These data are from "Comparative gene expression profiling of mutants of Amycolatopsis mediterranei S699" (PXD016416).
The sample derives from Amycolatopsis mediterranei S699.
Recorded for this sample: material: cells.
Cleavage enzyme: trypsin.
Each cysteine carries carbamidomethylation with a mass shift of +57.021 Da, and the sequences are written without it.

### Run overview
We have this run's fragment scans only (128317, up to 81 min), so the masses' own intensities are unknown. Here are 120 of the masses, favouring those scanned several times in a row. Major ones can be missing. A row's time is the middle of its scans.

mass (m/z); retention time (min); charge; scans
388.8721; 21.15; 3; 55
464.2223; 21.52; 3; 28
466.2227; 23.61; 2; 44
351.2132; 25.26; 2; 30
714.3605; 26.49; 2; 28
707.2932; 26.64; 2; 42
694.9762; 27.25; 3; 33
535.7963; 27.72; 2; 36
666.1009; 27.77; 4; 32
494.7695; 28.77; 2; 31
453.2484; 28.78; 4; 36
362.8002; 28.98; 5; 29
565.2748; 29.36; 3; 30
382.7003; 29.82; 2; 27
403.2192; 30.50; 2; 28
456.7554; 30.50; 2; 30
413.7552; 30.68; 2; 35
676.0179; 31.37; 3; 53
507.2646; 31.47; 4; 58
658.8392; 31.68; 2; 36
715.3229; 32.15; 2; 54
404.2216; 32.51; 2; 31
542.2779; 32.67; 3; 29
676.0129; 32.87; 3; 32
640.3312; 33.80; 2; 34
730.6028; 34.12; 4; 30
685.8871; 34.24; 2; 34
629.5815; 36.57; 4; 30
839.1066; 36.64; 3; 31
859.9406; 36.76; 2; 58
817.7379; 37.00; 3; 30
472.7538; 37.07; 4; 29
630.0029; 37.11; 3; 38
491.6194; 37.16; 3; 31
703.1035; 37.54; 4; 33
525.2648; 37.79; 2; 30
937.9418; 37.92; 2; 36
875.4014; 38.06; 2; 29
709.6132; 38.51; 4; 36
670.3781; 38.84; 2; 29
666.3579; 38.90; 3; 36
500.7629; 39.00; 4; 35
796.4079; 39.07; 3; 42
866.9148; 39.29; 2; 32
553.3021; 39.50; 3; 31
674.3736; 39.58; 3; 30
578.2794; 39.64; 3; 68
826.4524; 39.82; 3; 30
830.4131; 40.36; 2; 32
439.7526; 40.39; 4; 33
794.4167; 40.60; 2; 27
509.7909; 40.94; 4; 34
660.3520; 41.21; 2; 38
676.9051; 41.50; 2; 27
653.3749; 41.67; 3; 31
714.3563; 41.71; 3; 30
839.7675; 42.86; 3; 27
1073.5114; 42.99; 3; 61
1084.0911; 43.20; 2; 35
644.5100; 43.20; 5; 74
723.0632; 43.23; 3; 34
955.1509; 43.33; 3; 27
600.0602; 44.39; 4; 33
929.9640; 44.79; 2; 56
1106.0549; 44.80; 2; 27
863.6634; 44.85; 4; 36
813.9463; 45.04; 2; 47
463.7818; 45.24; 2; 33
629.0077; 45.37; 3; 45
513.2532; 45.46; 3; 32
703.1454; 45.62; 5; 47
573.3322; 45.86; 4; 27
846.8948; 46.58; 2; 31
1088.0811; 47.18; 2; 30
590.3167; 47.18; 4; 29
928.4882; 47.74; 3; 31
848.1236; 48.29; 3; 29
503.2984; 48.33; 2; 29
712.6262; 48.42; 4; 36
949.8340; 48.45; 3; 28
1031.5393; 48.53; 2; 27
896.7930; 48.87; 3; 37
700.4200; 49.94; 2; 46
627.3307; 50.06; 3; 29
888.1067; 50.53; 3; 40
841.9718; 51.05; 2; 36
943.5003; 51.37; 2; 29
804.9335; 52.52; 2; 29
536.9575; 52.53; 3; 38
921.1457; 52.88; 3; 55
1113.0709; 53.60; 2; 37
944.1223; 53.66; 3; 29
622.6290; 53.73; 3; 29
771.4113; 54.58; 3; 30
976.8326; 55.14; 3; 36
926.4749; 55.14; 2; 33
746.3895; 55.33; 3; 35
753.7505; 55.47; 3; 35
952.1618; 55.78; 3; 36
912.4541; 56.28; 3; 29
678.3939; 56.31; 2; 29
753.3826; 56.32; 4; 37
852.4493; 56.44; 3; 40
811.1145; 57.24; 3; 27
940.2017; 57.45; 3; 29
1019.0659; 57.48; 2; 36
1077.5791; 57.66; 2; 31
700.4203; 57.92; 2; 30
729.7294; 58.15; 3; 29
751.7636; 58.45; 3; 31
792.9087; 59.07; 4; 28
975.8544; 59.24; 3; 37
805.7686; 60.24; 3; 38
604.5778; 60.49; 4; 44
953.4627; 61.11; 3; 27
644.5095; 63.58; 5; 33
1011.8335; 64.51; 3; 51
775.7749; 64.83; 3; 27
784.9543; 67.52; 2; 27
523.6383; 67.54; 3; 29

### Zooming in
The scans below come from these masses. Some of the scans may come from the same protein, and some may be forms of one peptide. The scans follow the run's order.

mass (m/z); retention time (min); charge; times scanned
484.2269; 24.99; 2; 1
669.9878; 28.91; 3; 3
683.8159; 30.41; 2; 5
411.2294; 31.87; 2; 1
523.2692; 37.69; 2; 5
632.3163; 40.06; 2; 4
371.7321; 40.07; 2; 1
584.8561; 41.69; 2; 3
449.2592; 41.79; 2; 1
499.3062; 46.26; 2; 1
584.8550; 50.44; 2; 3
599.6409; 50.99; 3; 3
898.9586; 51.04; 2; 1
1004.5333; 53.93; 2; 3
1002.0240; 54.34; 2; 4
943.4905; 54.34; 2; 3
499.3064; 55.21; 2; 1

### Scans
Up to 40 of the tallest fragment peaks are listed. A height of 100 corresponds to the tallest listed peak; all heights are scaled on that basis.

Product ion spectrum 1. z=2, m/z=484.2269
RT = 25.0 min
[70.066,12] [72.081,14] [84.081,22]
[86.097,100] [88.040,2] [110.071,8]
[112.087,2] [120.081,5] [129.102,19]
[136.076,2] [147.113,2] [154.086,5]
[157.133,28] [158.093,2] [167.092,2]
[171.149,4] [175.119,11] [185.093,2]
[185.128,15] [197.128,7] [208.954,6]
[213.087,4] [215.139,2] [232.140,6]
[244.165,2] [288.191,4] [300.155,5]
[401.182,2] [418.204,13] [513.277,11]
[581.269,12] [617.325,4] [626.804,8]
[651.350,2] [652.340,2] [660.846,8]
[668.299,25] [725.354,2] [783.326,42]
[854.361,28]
Annotated peaks:
L/I immonium	86.10
y7	783.33
a2	157.13
y8	854.36
y6	668.30
b2	185.13
y4	418.20
y5	581.27
y1	175.12
b3	300.16
D immonium	88.04
Y immonium	136.08
R-NH3 immonium	112.09
y4-NH3	401.18
y1-NH3	158.09
Call: IADSYGGER
Match probability: 99%
Source protein: Alpha-glucosidase (RAM_35505, A0A9R0P3K9)

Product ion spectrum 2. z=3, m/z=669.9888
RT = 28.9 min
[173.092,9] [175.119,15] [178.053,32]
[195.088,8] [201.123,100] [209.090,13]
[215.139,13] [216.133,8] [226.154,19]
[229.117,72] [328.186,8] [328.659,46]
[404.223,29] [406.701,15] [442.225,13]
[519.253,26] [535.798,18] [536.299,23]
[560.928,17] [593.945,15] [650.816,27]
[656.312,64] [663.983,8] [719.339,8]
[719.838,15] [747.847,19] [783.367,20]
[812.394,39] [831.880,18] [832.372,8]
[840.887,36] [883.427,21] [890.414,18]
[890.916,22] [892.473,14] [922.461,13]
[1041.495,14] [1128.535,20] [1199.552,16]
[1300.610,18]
Annotated peaks:
a2	201.12
b2	229.12
y5	656.31
y5(2+)	328.66
y7	812.39
y17(2+)	840.89
y3	404.22
y13(2+)	650.82
y4	519.25
y18(2+) isotope	890.92
y8	883.43
y16(2+)	783.37
y11	1128.54
y15(2+)	747.85
y18(2+)	890.41
y13	1300.61
y17-H2O(2+)	831.88
y17(3+)	560.93
y1	175.12
y18(3+)	593.95
y7(2+)	406.70
y10	1041.50
y8(2+)	442.23
int. TA	173.09
b3	328.19
y17-NH3(2+)	832.37
parent-H2O(3+)	663.98
y14(2+)	719.34
int. GH	195.09
Call: DLVDAGHTASGTAGVHDQTR
Match probability: 99%
Source protein: alpha-galactosidase (RAM_19095, A0A9R0NX73)

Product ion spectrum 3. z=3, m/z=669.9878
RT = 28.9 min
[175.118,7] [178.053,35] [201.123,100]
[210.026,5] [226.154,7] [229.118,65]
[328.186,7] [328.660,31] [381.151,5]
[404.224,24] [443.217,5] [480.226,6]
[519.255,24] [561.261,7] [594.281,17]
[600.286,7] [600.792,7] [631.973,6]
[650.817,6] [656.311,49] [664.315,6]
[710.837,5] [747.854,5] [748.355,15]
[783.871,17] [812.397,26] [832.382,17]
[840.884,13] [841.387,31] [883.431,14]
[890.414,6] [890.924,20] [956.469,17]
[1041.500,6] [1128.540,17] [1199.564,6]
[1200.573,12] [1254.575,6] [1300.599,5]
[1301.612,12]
Same precursor as scan 2 and at about the same time. The peaks in common include that scan's y8, y10, y11, y13, y13(2+), y15(2+), y17(2+) and y18(2+).
Annotated peaks:
a2	201.12
b2	229.12
y5	656.31
y5(2+)	328.66
y7	812.40
y3	404.22
y4	519.26
y11	1128.54
y17-NH3(2+)	832.38
y8	883.43
y17(2+)	840.88
b3	328.19
y12(2+) isotope	600.79
y1	175.12
y12(2+)	600.29
y18(2+)	890.41
parent-NH3(3+)	664.32
y10	1041.50
y12	1199.56
y13(2+)	650.82
y14-NH3(2+)	710.84
b4	443.22
y13	1300.60
y15(2+)	747.85
int. HDQ	381.15
Call: DLVDAGHTASGTAGVHDQTR
Match probability: 99%
Source protein: alpha-galactosidase (RAM_19095, A0A9R0NX73)

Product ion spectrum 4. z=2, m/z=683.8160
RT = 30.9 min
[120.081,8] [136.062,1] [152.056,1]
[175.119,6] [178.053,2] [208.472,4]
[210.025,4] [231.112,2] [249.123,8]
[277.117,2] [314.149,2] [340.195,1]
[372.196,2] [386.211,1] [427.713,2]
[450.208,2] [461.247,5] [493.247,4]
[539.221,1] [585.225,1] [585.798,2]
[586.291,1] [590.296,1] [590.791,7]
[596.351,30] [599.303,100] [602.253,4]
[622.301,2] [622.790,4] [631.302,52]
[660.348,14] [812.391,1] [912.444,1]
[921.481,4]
Annotated peaks: no assignments
Call: unidentified

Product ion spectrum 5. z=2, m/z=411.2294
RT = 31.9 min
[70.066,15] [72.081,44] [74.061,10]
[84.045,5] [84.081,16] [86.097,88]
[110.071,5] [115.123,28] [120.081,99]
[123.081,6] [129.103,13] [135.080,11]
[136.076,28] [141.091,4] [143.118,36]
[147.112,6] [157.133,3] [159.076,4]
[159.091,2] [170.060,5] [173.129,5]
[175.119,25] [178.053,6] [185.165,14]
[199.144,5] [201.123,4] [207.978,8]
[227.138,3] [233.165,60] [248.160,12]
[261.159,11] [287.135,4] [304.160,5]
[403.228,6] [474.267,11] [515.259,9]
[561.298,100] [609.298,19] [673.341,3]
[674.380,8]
Annotated peaks:
y5	561.30
F immonium	120.08
L/I immonium	86.10
a2	233.17
V immonium	72.08
y1	175.12
b2	261.16
y4	474.27
y6	674.38
y3	403.23
int. LS-CO	173.13
y2	304.16
E-H2O immonium	84.05
int. LS	201.12
int. SA	159.08
y2-NH3	287.14
Call: FLSAVER
Match probability: 99%
Source protein: alpha-galactosidase (RAM_19095, A0A9R0NX73)

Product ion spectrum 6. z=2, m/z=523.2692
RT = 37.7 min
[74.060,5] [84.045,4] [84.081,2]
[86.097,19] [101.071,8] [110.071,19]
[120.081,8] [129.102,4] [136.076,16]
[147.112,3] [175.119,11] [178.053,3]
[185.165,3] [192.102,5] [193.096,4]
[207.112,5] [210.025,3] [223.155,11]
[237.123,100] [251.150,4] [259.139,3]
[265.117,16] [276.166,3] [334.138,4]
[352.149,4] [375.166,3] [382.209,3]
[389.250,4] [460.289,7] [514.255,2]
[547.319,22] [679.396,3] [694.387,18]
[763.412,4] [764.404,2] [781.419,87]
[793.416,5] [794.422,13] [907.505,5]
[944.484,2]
Annotated peaks:
a2	237.12
y7	781.42
y5	547.32
L/I immonium	86.10
y6	694.39
Y immonium	136.08
b2	265.12
y1	175.12
F immonium	120.08
y4	460.29
a1	74.06
b3-H2O	334.14
b3	352.15
y3	389.25
y7-H2O	763.41
y7-H2O(2+)	382.21
y2-NH3	259.14
y2	276.17
y8	944.48
Call: TYSFSAITR
Match probability: 99%
Source protein: NagD protein (RAM_43675, A0A9R0P6E5)

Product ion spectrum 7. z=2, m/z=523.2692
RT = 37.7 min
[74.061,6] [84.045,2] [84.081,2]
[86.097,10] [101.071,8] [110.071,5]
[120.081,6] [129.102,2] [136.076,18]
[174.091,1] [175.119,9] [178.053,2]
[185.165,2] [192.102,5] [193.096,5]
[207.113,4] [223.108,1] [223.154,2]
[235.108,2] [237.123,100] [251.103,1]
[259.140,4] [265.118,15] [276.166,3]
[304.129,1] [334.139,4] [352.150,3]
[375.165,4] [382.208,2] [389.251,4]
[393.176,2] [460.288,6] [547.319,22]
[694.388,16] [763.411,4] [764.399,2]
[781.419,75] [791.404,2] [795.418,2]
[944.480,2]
Same precursor as scan 6 and at about the same time. Recurring here: that scan's y1, y2, y3, y4, y5, y6, y7 and y8.
Annotated peaks:
a2	237.12
y7	781.42
y5	547.32
Y immonium	136.08
y6	694.39
b2	265.12
L/I immonium	86.10
y1	175.12
y4	460.29
a1	74.06
F immonium	120.08
int. SF-CO	207.11
b3-H2O	334.14
y7-H2O	763.41
y2-NH3	259.14
y3	389.25
b3	352.15
y2	276.17
y8	944.48
y7-NH3	764.40
int. SFSA	393.18
int. SF	235.11
y7-H2O(2+)	382.21
int. YS-CO	223.11
int. YS	251.10
Call: TYSFSAITR
Match probability: 99%
Source protein: NagD protein (RAM_43675, A0A9R0P6E5)

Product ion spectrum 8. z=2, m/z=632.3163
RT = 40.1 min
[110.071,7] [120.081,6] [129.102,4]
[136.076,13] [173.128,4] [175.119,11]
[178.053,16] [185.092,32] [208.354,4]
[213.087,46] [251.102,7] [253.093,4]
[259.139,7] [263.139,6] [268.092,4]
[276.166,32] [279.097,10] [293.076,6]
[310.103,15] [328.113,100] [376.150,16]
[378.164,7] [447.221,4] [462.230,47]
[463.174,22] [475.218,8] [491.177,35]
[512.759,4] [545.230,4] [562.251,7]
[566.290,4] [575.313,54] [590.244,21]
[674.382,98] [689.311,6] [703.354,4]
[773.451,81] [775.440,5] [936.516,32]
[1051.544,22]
Annotated peaks:
b3	328.11
y6	674.38
y7	773.45
y5	575.31
y4	462.23
b2	213.09
b4	491.18
a2	185.09
y2	276.17
y8	936.52
y9	1051.54
b5	590.24
int. PDY	376.15
b3-H2O	310.10
Y immonium	136.08
y1	175.12
int. DY	279.10
int. PDYV	475.22
int. DY-CO	251.10
a5	562.25
y2-NH3	259.14
int. DYV	378.16
b6	689.31
int. YV	263.14
y10-NH3(2+)	566.29
Call: DPDYVVLGETR
Match probability: 99%
Source protein: NagD protein (RAM_43675, A0A9R0P6E5)

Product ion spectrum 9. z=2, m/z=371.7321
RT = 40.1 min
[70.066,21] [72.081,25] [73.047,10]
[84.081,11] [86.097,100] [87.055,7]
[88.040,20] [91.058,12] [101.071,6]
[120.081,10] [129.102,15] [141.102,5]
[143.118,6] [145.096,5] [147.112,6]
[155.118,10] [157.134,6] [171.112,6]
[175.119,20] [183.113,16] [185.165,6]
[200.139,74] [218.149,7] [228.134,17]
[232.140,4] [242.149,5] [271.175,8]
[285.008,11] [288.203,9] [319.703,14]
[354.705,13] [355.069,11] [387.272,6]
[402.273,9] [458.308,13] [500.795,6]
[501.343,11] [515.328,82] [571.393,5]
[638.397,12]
Annotated peaks:
L/I immonium	86.10
y5	515.33
a2	200.14
V immonium	72.08
y1	175.12
b2	228.13
y4	458.31
y2	288.20
y2-NH3	271.18
a1	87.06
int. LG-CO	143.12
y3	387.27
int. LG	171.11
int. LGA	242.15
Call: NLGAVIR
Match probability: 85%
Source protein: RNA methyltransferase YjfH (RAM_44570, A0A9R0UDX5)

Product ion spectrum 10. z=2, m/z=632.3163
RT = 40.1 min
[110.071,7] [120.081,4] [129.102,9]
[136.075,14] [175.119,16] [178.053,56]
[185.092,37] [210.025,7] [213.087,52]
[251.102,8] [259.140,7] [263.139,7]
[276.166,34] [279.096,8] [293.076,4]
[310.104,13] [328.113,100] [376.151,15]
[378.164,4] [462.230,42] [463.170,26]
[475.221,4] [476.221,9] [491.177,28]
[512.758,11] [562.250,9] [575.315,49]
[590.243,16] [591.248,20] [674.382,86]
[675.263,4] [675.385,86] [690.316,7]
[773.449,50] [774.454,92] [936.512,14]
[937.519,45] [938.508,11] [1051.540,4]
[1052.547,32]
Same precursor as scan 8 and at about the same time. Shared peaks include scan 8's y1, y2, y4, y5, y6, y7, y8 and y9.
Annotated peaks:
b3	328.11
y6	674.38
b2	213.09
y7	773.45
y5	575.32
y4	462.23
a2	185.09
y2	276.17
b4	491.18
b5	590.24
y1	175.12
int. PDY	376.15
Y immonium	136.08
y8	936.51
b3-H2O	310.10
a5	562.25
int. DY	279.10
int. DY-CO	251.10
y2-NH3	259.14
int. YV	263.14
int. DYV	378.16
y9	1051.54
int. PDYV	475.22
Call: DPDYVVLGETR
Match probability: 99%
Source protein: NagD protein (RAM_43675, A0A9R0P6E5)

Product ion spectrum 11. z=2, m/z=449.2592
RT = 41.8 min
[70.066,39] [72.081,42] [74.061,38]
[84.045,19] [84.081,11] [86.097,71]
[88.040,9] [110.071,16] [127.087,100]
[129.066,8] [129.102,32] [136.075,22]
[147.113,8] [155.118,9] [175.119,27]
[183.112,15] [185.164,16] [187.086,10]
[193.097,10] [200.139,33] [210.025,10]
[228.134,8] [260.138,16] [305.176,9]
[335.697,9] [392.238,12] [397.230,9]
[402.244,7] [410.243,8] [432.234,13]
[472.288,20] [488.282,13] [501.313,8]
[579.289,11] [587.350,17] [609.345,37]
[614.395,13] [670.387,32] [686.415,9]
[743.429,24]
Annotated peaks:
L/I immonium	86.10
V immonium	72.08
P immonium	70.07
y1	175.12
E-H2O immonium	84.05
y5	587.35
y4	488.28
y7(2+)	392.24
y6	686.42
b4	410.24
Call: NPVVEALR
Match probability: 90%
Source protein: RNA methyltransferase YjfH (RAM_44570, A0A9R0UDX5)

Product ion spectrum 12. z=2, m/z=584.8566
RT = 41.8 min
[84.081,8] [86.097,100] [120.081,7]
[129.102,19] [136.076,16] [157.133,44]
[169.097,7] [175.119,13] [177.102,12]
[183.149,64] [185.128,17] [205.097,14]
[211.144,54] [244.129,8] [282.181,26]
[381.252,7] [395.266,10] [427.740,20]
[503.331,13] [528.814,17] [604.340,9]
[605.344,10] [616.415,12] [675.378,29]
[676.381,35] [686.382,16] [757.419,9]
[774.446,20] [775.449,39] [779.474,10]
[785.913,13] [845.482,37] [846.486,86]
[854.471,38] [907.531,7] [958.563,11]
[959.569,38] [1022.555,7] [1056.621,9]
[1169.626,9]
Annotated peaks:
L/I immonium	86.10
a2	183.15
b2	211.14
y8	845.48
y6	675.38
int. PIA	282.18
y7	774.45
y1	175.12
y9	958.56
b4	395.27
y5	604.34
y7-NH3	757.42
int. PIAV	381.25
Call: LPIAVATNLTR
Match probability: 99%
Source protein: RNA methyltransferase YjfH (RAM_44570, A0A9R0UDX5)

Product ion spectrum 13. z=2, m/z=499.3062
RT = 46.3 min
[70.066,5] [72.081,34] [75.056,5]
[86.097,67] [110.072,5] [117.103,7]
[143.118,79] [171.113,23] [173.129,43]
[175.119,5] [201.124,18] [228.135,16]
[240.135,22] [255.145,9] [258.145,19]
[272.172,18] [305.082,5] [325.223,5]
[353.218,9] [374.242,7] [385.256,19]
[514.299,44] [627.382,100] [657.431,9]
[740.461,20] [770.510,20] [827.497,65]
Annotated peaks:
y5	627.38
a2	143.12
L/I immonium	86.10
y7	827.50
y4	514.30
int. IS-CO	173.13
b2	171.11
b3-H2O	240.14
y6	740.46
y3	385.26
b3	258.15
int. IS	201.12
y2	272.17
b4-H2O	353.22
y2-NH3	255.15
y1	175.12
P immonium	70.07
Call: GISILEIPR
Match probability: 99%
Source protein: RNA methyltransferase YjfH (RAM_44570, A0A9R0UDX5)

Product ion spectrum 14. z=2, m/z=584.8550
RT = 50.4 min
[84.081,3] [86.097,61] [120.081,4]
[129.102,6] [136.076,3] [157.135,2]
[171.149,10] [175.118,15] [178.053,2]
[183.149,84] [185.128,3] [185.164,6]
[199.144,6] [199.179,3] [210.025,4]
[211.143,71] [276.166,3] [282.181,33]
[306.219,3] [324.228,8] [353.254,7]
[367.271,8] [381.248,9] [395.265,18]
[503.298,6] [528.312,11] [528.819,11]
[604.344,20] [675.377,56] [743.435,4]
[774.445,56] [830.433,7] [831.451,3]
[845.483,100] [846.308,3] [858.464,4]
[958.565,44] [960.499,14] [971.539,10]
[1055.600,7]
Same precursor as scan 12, but 9 min later. The peaks in common include that scan's b2, b4, y1, y5, y6, y7, y8 and y9.
Annotated peaks:
y8	845.48
a2	183.15
b2	211.14
L/I immonium	86.10
y7	774.45
y6	675.38
y9	958.57
int. PIA	282.18
y5	604.34
b4	395.27
y1	175.12
y10(2+) isotope	528.82
y10(2+)	528.31
int. PIAV	381.25
b3	324.23
a4	367.27
y4	503.30
int. IA	185.13
b3-H2O	306.22
y2	276.17
int. IA-CO	157.14
Call: LPIAVATNLTR
Match probability: 99%
Source protein: RNA methyltransferase YjfH (RAM_44570, A0A9R0UDX5)

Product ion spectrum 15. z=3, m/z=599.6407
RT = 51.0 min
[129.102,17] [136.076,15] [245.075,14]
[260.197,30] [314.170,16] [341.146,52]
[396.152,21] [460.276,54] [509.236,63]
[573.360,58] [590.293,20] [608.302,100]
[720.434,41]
Annotated peaks:
b5	608.30
b4	509.24
y5	573.36
y4	460.28
int. PGAD	341.15
y6	720.43
y2	260.20
b3	396.15
b5-H2O	590.29
y1-H2O	129.10
int. LAE	314.17
int. DE	245.08
Call: EEHLVPGADEFLAELK
Match probability: 90%
Source protein: NagD protein (RAM_43675, A0A9R0P6E5)

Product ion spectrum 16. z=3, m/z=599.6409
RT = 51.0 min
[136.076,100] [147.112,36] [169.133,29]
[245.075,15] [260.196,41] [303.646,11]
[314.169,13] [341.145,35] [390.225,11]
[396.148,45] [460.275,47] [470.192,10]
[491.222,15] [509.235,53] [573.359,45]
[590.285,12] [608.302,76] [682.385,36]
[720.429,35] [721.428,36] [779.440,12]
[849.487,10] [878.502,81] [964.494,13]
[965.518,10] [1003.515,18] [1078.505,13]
Same precursor as scan 15 and at about the same time. The peaks in common include that scan's b3, b4, b5, y2, y4, y5 and y6.
Annotated peaks:
b5	608.30
b4	509.24
y4	460.28
y5	573.36
b3	396.15
y2	260.20
y1	147.11
int. PGAD	341.15
y6	720.43
b4-H2O	491.22
int. DE	245.08
y8	964.49
int. LAE	314.17
Call: EEHLVPGADEFLAELK
Match probability: 99%
Source protein: NagD protein (RAM_43675, A0A9R0P6E5)

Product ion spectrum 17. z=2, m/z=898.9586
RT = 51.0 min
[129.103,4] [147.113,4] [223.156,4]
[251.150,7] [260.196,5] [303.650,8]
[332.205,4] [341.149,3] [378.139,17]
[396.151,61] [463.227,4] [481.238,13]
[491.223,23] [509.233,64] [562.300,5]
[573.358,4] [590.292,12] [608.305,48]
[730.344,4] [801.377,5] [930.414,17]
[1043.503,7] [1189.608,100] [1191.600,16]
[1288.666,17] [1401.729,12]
Same neutral mass as scan 16, in a different charge state and at about the same time. The peaks in common include scan 16's b3, b4, b5, y1, y2 and y5.
Annotated peaks:
y11	1189.61
b4	509.23
b3	396.15
b5	608.31
b4-H2O	491.22
y12	1288.67
b3-H2O	378.14
a4	481.24
b5-H2O	590.29
int. HL	251.15
y2	260.20
y1-H2O	129.10
y1	147.11
int. HL-CO	223.16
y5	573.36
Call: EEHLVPGADEFLAELK
Match probability: 90%
Source protein: NagD protein (RAM_43675, A0A9R0P6E5)

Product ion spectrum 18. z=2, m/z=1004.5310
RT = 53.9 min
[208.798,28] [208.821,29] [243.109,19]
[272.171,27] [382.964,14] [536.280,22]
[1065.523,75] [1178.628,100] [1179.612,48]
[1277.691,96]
Annotated peaks:
y10	1178.63
y11	1277.69
y9	1065.52
y2	272.17
y4	536.28
b3	243.11
Call: ANGIDFLVLTNNSIYTPR
Match probability: 90%
Source protein: NagD protein (RAM_43675, A0A9R0P6E5)

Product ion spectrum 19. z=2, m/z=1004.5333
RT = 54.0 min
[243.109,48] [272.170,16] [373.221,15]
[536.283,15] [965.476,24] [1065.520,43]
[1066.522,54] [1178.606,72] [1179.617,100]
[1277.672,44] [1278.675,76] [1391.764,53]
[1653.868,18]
Same precursor as scan 18 and at about the same time. Shared peaks include that scan's b3, y2, y4, y9, y10 and y11.
Annotated peaks:
y10 isotope	1179.62
y10	1178.61
y9 isotope	1066.52
b3	243.11
y11	1277.67
y9	1065.52
y2	272.17
y4	536.28
y3	373.22
Call: ANGIDFLVLTNNSIYTPR
Match probability: 90%
Source protein: NagD protein (RAM_43675, A0A9R0P6E5)

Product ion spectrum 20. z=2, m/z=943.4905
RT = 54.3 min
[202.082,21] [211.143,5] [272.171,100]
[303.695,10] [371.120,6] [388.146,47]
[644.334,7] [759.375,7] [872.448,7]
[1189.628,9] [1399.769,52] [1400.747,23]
Annotated peaks:
y2	272.17
y13	1399.77
b4	388.15
b2	202.08
y11	1189.63
y6	644.33
y8	872.45
y7	759.38
b4-NH3	371.12
int. PL	211.14
Call: NSGEVPLFVALDGVTDPR
Match probability: 90%
Source protein: RNA methyltransferase YjfH (RAM_44570, A0A9R0UDX5)

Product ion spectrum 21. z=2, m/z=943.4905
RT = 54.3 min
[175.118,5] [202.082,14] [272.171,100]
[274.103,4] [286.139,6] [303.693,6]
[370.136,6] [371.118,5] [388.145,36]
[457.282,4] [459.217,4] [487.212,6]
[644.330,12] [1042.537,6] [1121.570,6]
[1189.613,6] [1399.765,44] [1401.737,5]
The same precursor as scan 20 and at about the same time. Shared peaks include that scan's b2, b4, y2, y6, y11 and y13.
Annotated peaks:
y2	272.17
y13	1399.77
b4	388.15
b2	202.08
y6	644.33
int. GEV	286.14
b5	487.21
y10	1042.54
y11	1189.61
b4-H2O	370.14
y1	175.12
b4-NH3	371.12
int. SGE	274.10
a5	459.22
int. VPLF	457.28
Call: NSGEVPLFVALDGVTDPR
Match probability: 90%
Source protein: RNA methyltransferase YjfH (RAM_44570, A0A9R0UDX5)

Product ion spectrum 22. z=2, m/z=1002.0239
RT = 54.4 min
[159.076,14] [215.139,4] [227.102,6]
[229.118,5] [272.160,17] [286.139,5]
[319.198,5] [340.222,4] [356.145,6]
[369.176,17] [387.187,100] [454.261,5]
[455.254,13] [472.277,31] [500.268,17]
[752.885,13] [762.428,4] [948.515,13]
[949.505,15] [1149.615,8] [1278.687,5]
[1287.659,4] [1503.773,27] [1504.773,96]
Annotated peaks:
b4	387.19
a5	472.28
y14	1503.77
b3	272.16
b5	500.27
b4-H2O	369.18
b2	159.08
y9	948.52
int. PE	227.10
int. PEE	356.15
int. LD	229.12
int. GLD	286.14
y3	319.20
y8	762.43
Call: TGLDIPEESIWTSALATAK
Match probability: 90%
Source protein: NagD protein (RAM_43675, A0A9R0P6E5)

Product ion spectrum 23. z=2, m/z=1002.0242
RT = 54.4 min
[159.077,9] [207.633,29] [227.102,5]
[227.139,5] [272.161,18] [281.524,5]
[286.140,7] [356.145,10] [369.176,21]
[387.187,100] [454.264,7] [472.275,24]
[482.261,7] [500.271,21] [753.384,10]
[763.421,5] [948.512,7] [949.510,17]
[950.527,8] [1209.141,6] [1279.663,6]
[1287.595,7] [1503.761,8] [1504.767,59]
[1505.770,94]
The same precursor as scan 22 and at about the same time. The peaks in common include that scan's b2, b3, b4, b5, y9 and y14.
Annotated peaks:
b4	387.19
a5	472.28
b5	500.27
b4-H2O	369.18
b3	272.16
int. PEE	356.15
b2	159.08
y14	1503.76
y9	948.51
int. GLD	286.14
b5-H2O	482.26
Call: TGLDIPEESIWTSALATAK
Match probability: 90%
Source protein: NagD protein (RAM_43675, A0A9R0P6E5)

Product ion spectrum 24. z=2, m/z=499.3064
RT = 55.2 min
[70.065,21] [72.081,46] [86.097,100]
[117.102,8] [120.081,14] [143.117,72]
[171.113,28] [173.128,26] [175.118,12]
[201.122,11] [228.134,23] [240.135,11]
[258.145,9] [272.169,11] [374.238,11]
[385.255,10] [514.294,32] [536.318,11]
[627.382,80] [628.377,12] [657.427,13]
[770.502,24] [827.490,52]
Same precursor as scan 13, but 9 min later. Shared peaks include scan 13's b2, b3, y1, y2, y3, y4, y5 and y7.
Annotated peaks:
L/I immonium	86.10
y5	627.38
a2	143.12
y7	827.49
y4	514.29
b2	171.11
int. IS-CO	173.13
P immonium	70.07
y1	175.12
y2	272.17
b3-H2O	240.14
int. IS	201.12
y3	385.26
b3	258.15
Call: GISILEIPR
Match probability: 99%
Source protein: RNA methyltransferase YjfH (RAM_44570, A0A9R0UDX5)

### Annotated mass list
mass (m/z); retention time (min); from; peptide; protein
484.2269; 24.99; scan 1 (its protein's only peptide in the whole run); IADSYGGER; Alpha-glucosidase (A0A9R0P3K9) (rests on one peptide)
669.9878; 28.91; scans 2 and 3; DLVDAGHTASGTAGVHDQTR; alpha-galactosidase (A0A9R0NX73)
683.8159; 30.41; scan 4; not assigned; -
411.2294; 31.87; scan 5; FLSAVER; alpha-galactosidase (A0A9R0NX73)
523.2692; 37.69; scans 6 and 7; TYSFSAITR; NagD protein (A0A9R0P6E5)
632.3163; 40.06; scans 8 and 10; DPDYVVLGETR; NagD protein (A0A9R0P6E5)
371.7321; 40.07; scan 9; NLGAVIR; RNA methyltransferase YjfH (A0A9R0UDX5)
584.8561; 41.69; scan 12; LPIAVATNLTR; RNA methyltransferase YjfH (A0A9R0UDX5)
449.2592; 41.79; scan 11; NPVVEALR; RNA methyltransferase YjfH (A0A9R0UDX5)
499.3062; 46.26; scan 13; GISILEIPR; RNA methyltransferase YjfH (A0A9R0UDX5)
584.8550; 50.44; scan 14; LPIAVATNLTR; RNA methyltransferase YjfH (A0A9R0UDX5)
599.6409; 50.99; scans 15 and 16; EEHLVPGADEFLAELK; NagD protein (A0A9R0P6E5)
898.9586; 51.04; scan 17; EEHLVPGADEFLAELK; NagD protein (A0A9R0P6E5)
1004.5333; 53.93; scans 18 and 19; ANGIDFLVLTNNSIYTPR; NagD protein (A0A9R0P6E5)
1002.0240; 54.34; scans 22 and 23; TGLDIPEESIWTSALATAK; NagD protein (A0A9R0P6E5)
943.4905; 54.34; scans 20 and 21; NSGEVPLFVALDGVTDPR; RNA methyltransferase YjfH (A0A9R0UDX5)
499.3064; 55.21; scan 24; GISILEIPR; RNA methyltransferase YjfH (A0A9R0UDX5)

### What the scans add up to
- Scans 2, 3 and 5: 2 peptides of alpha-galactosidase (RAM_19095, A0A9R0NX73). These scans cover residues 462-481 and 669-675 of its 723 residues.
- Scans 6, 7, 8, 10, 15, 16, 17, 18, 19, 22 and 23: 5 peptides of NagD protein (RAM_43675, A0A9R0P6E5). These scans cover residues 19-52, 61-79 and 113-132 of its 264 residues.
- Scans 9, 11, 12, 13, 14, 20, 21 and 24: 5 peptides of RNA methyltransferase YjfH (RAM_44570, A0A9R0UDX5). These scans cover residues 77-84, 115-123, 159-183 and 218-228 of its 318 residues.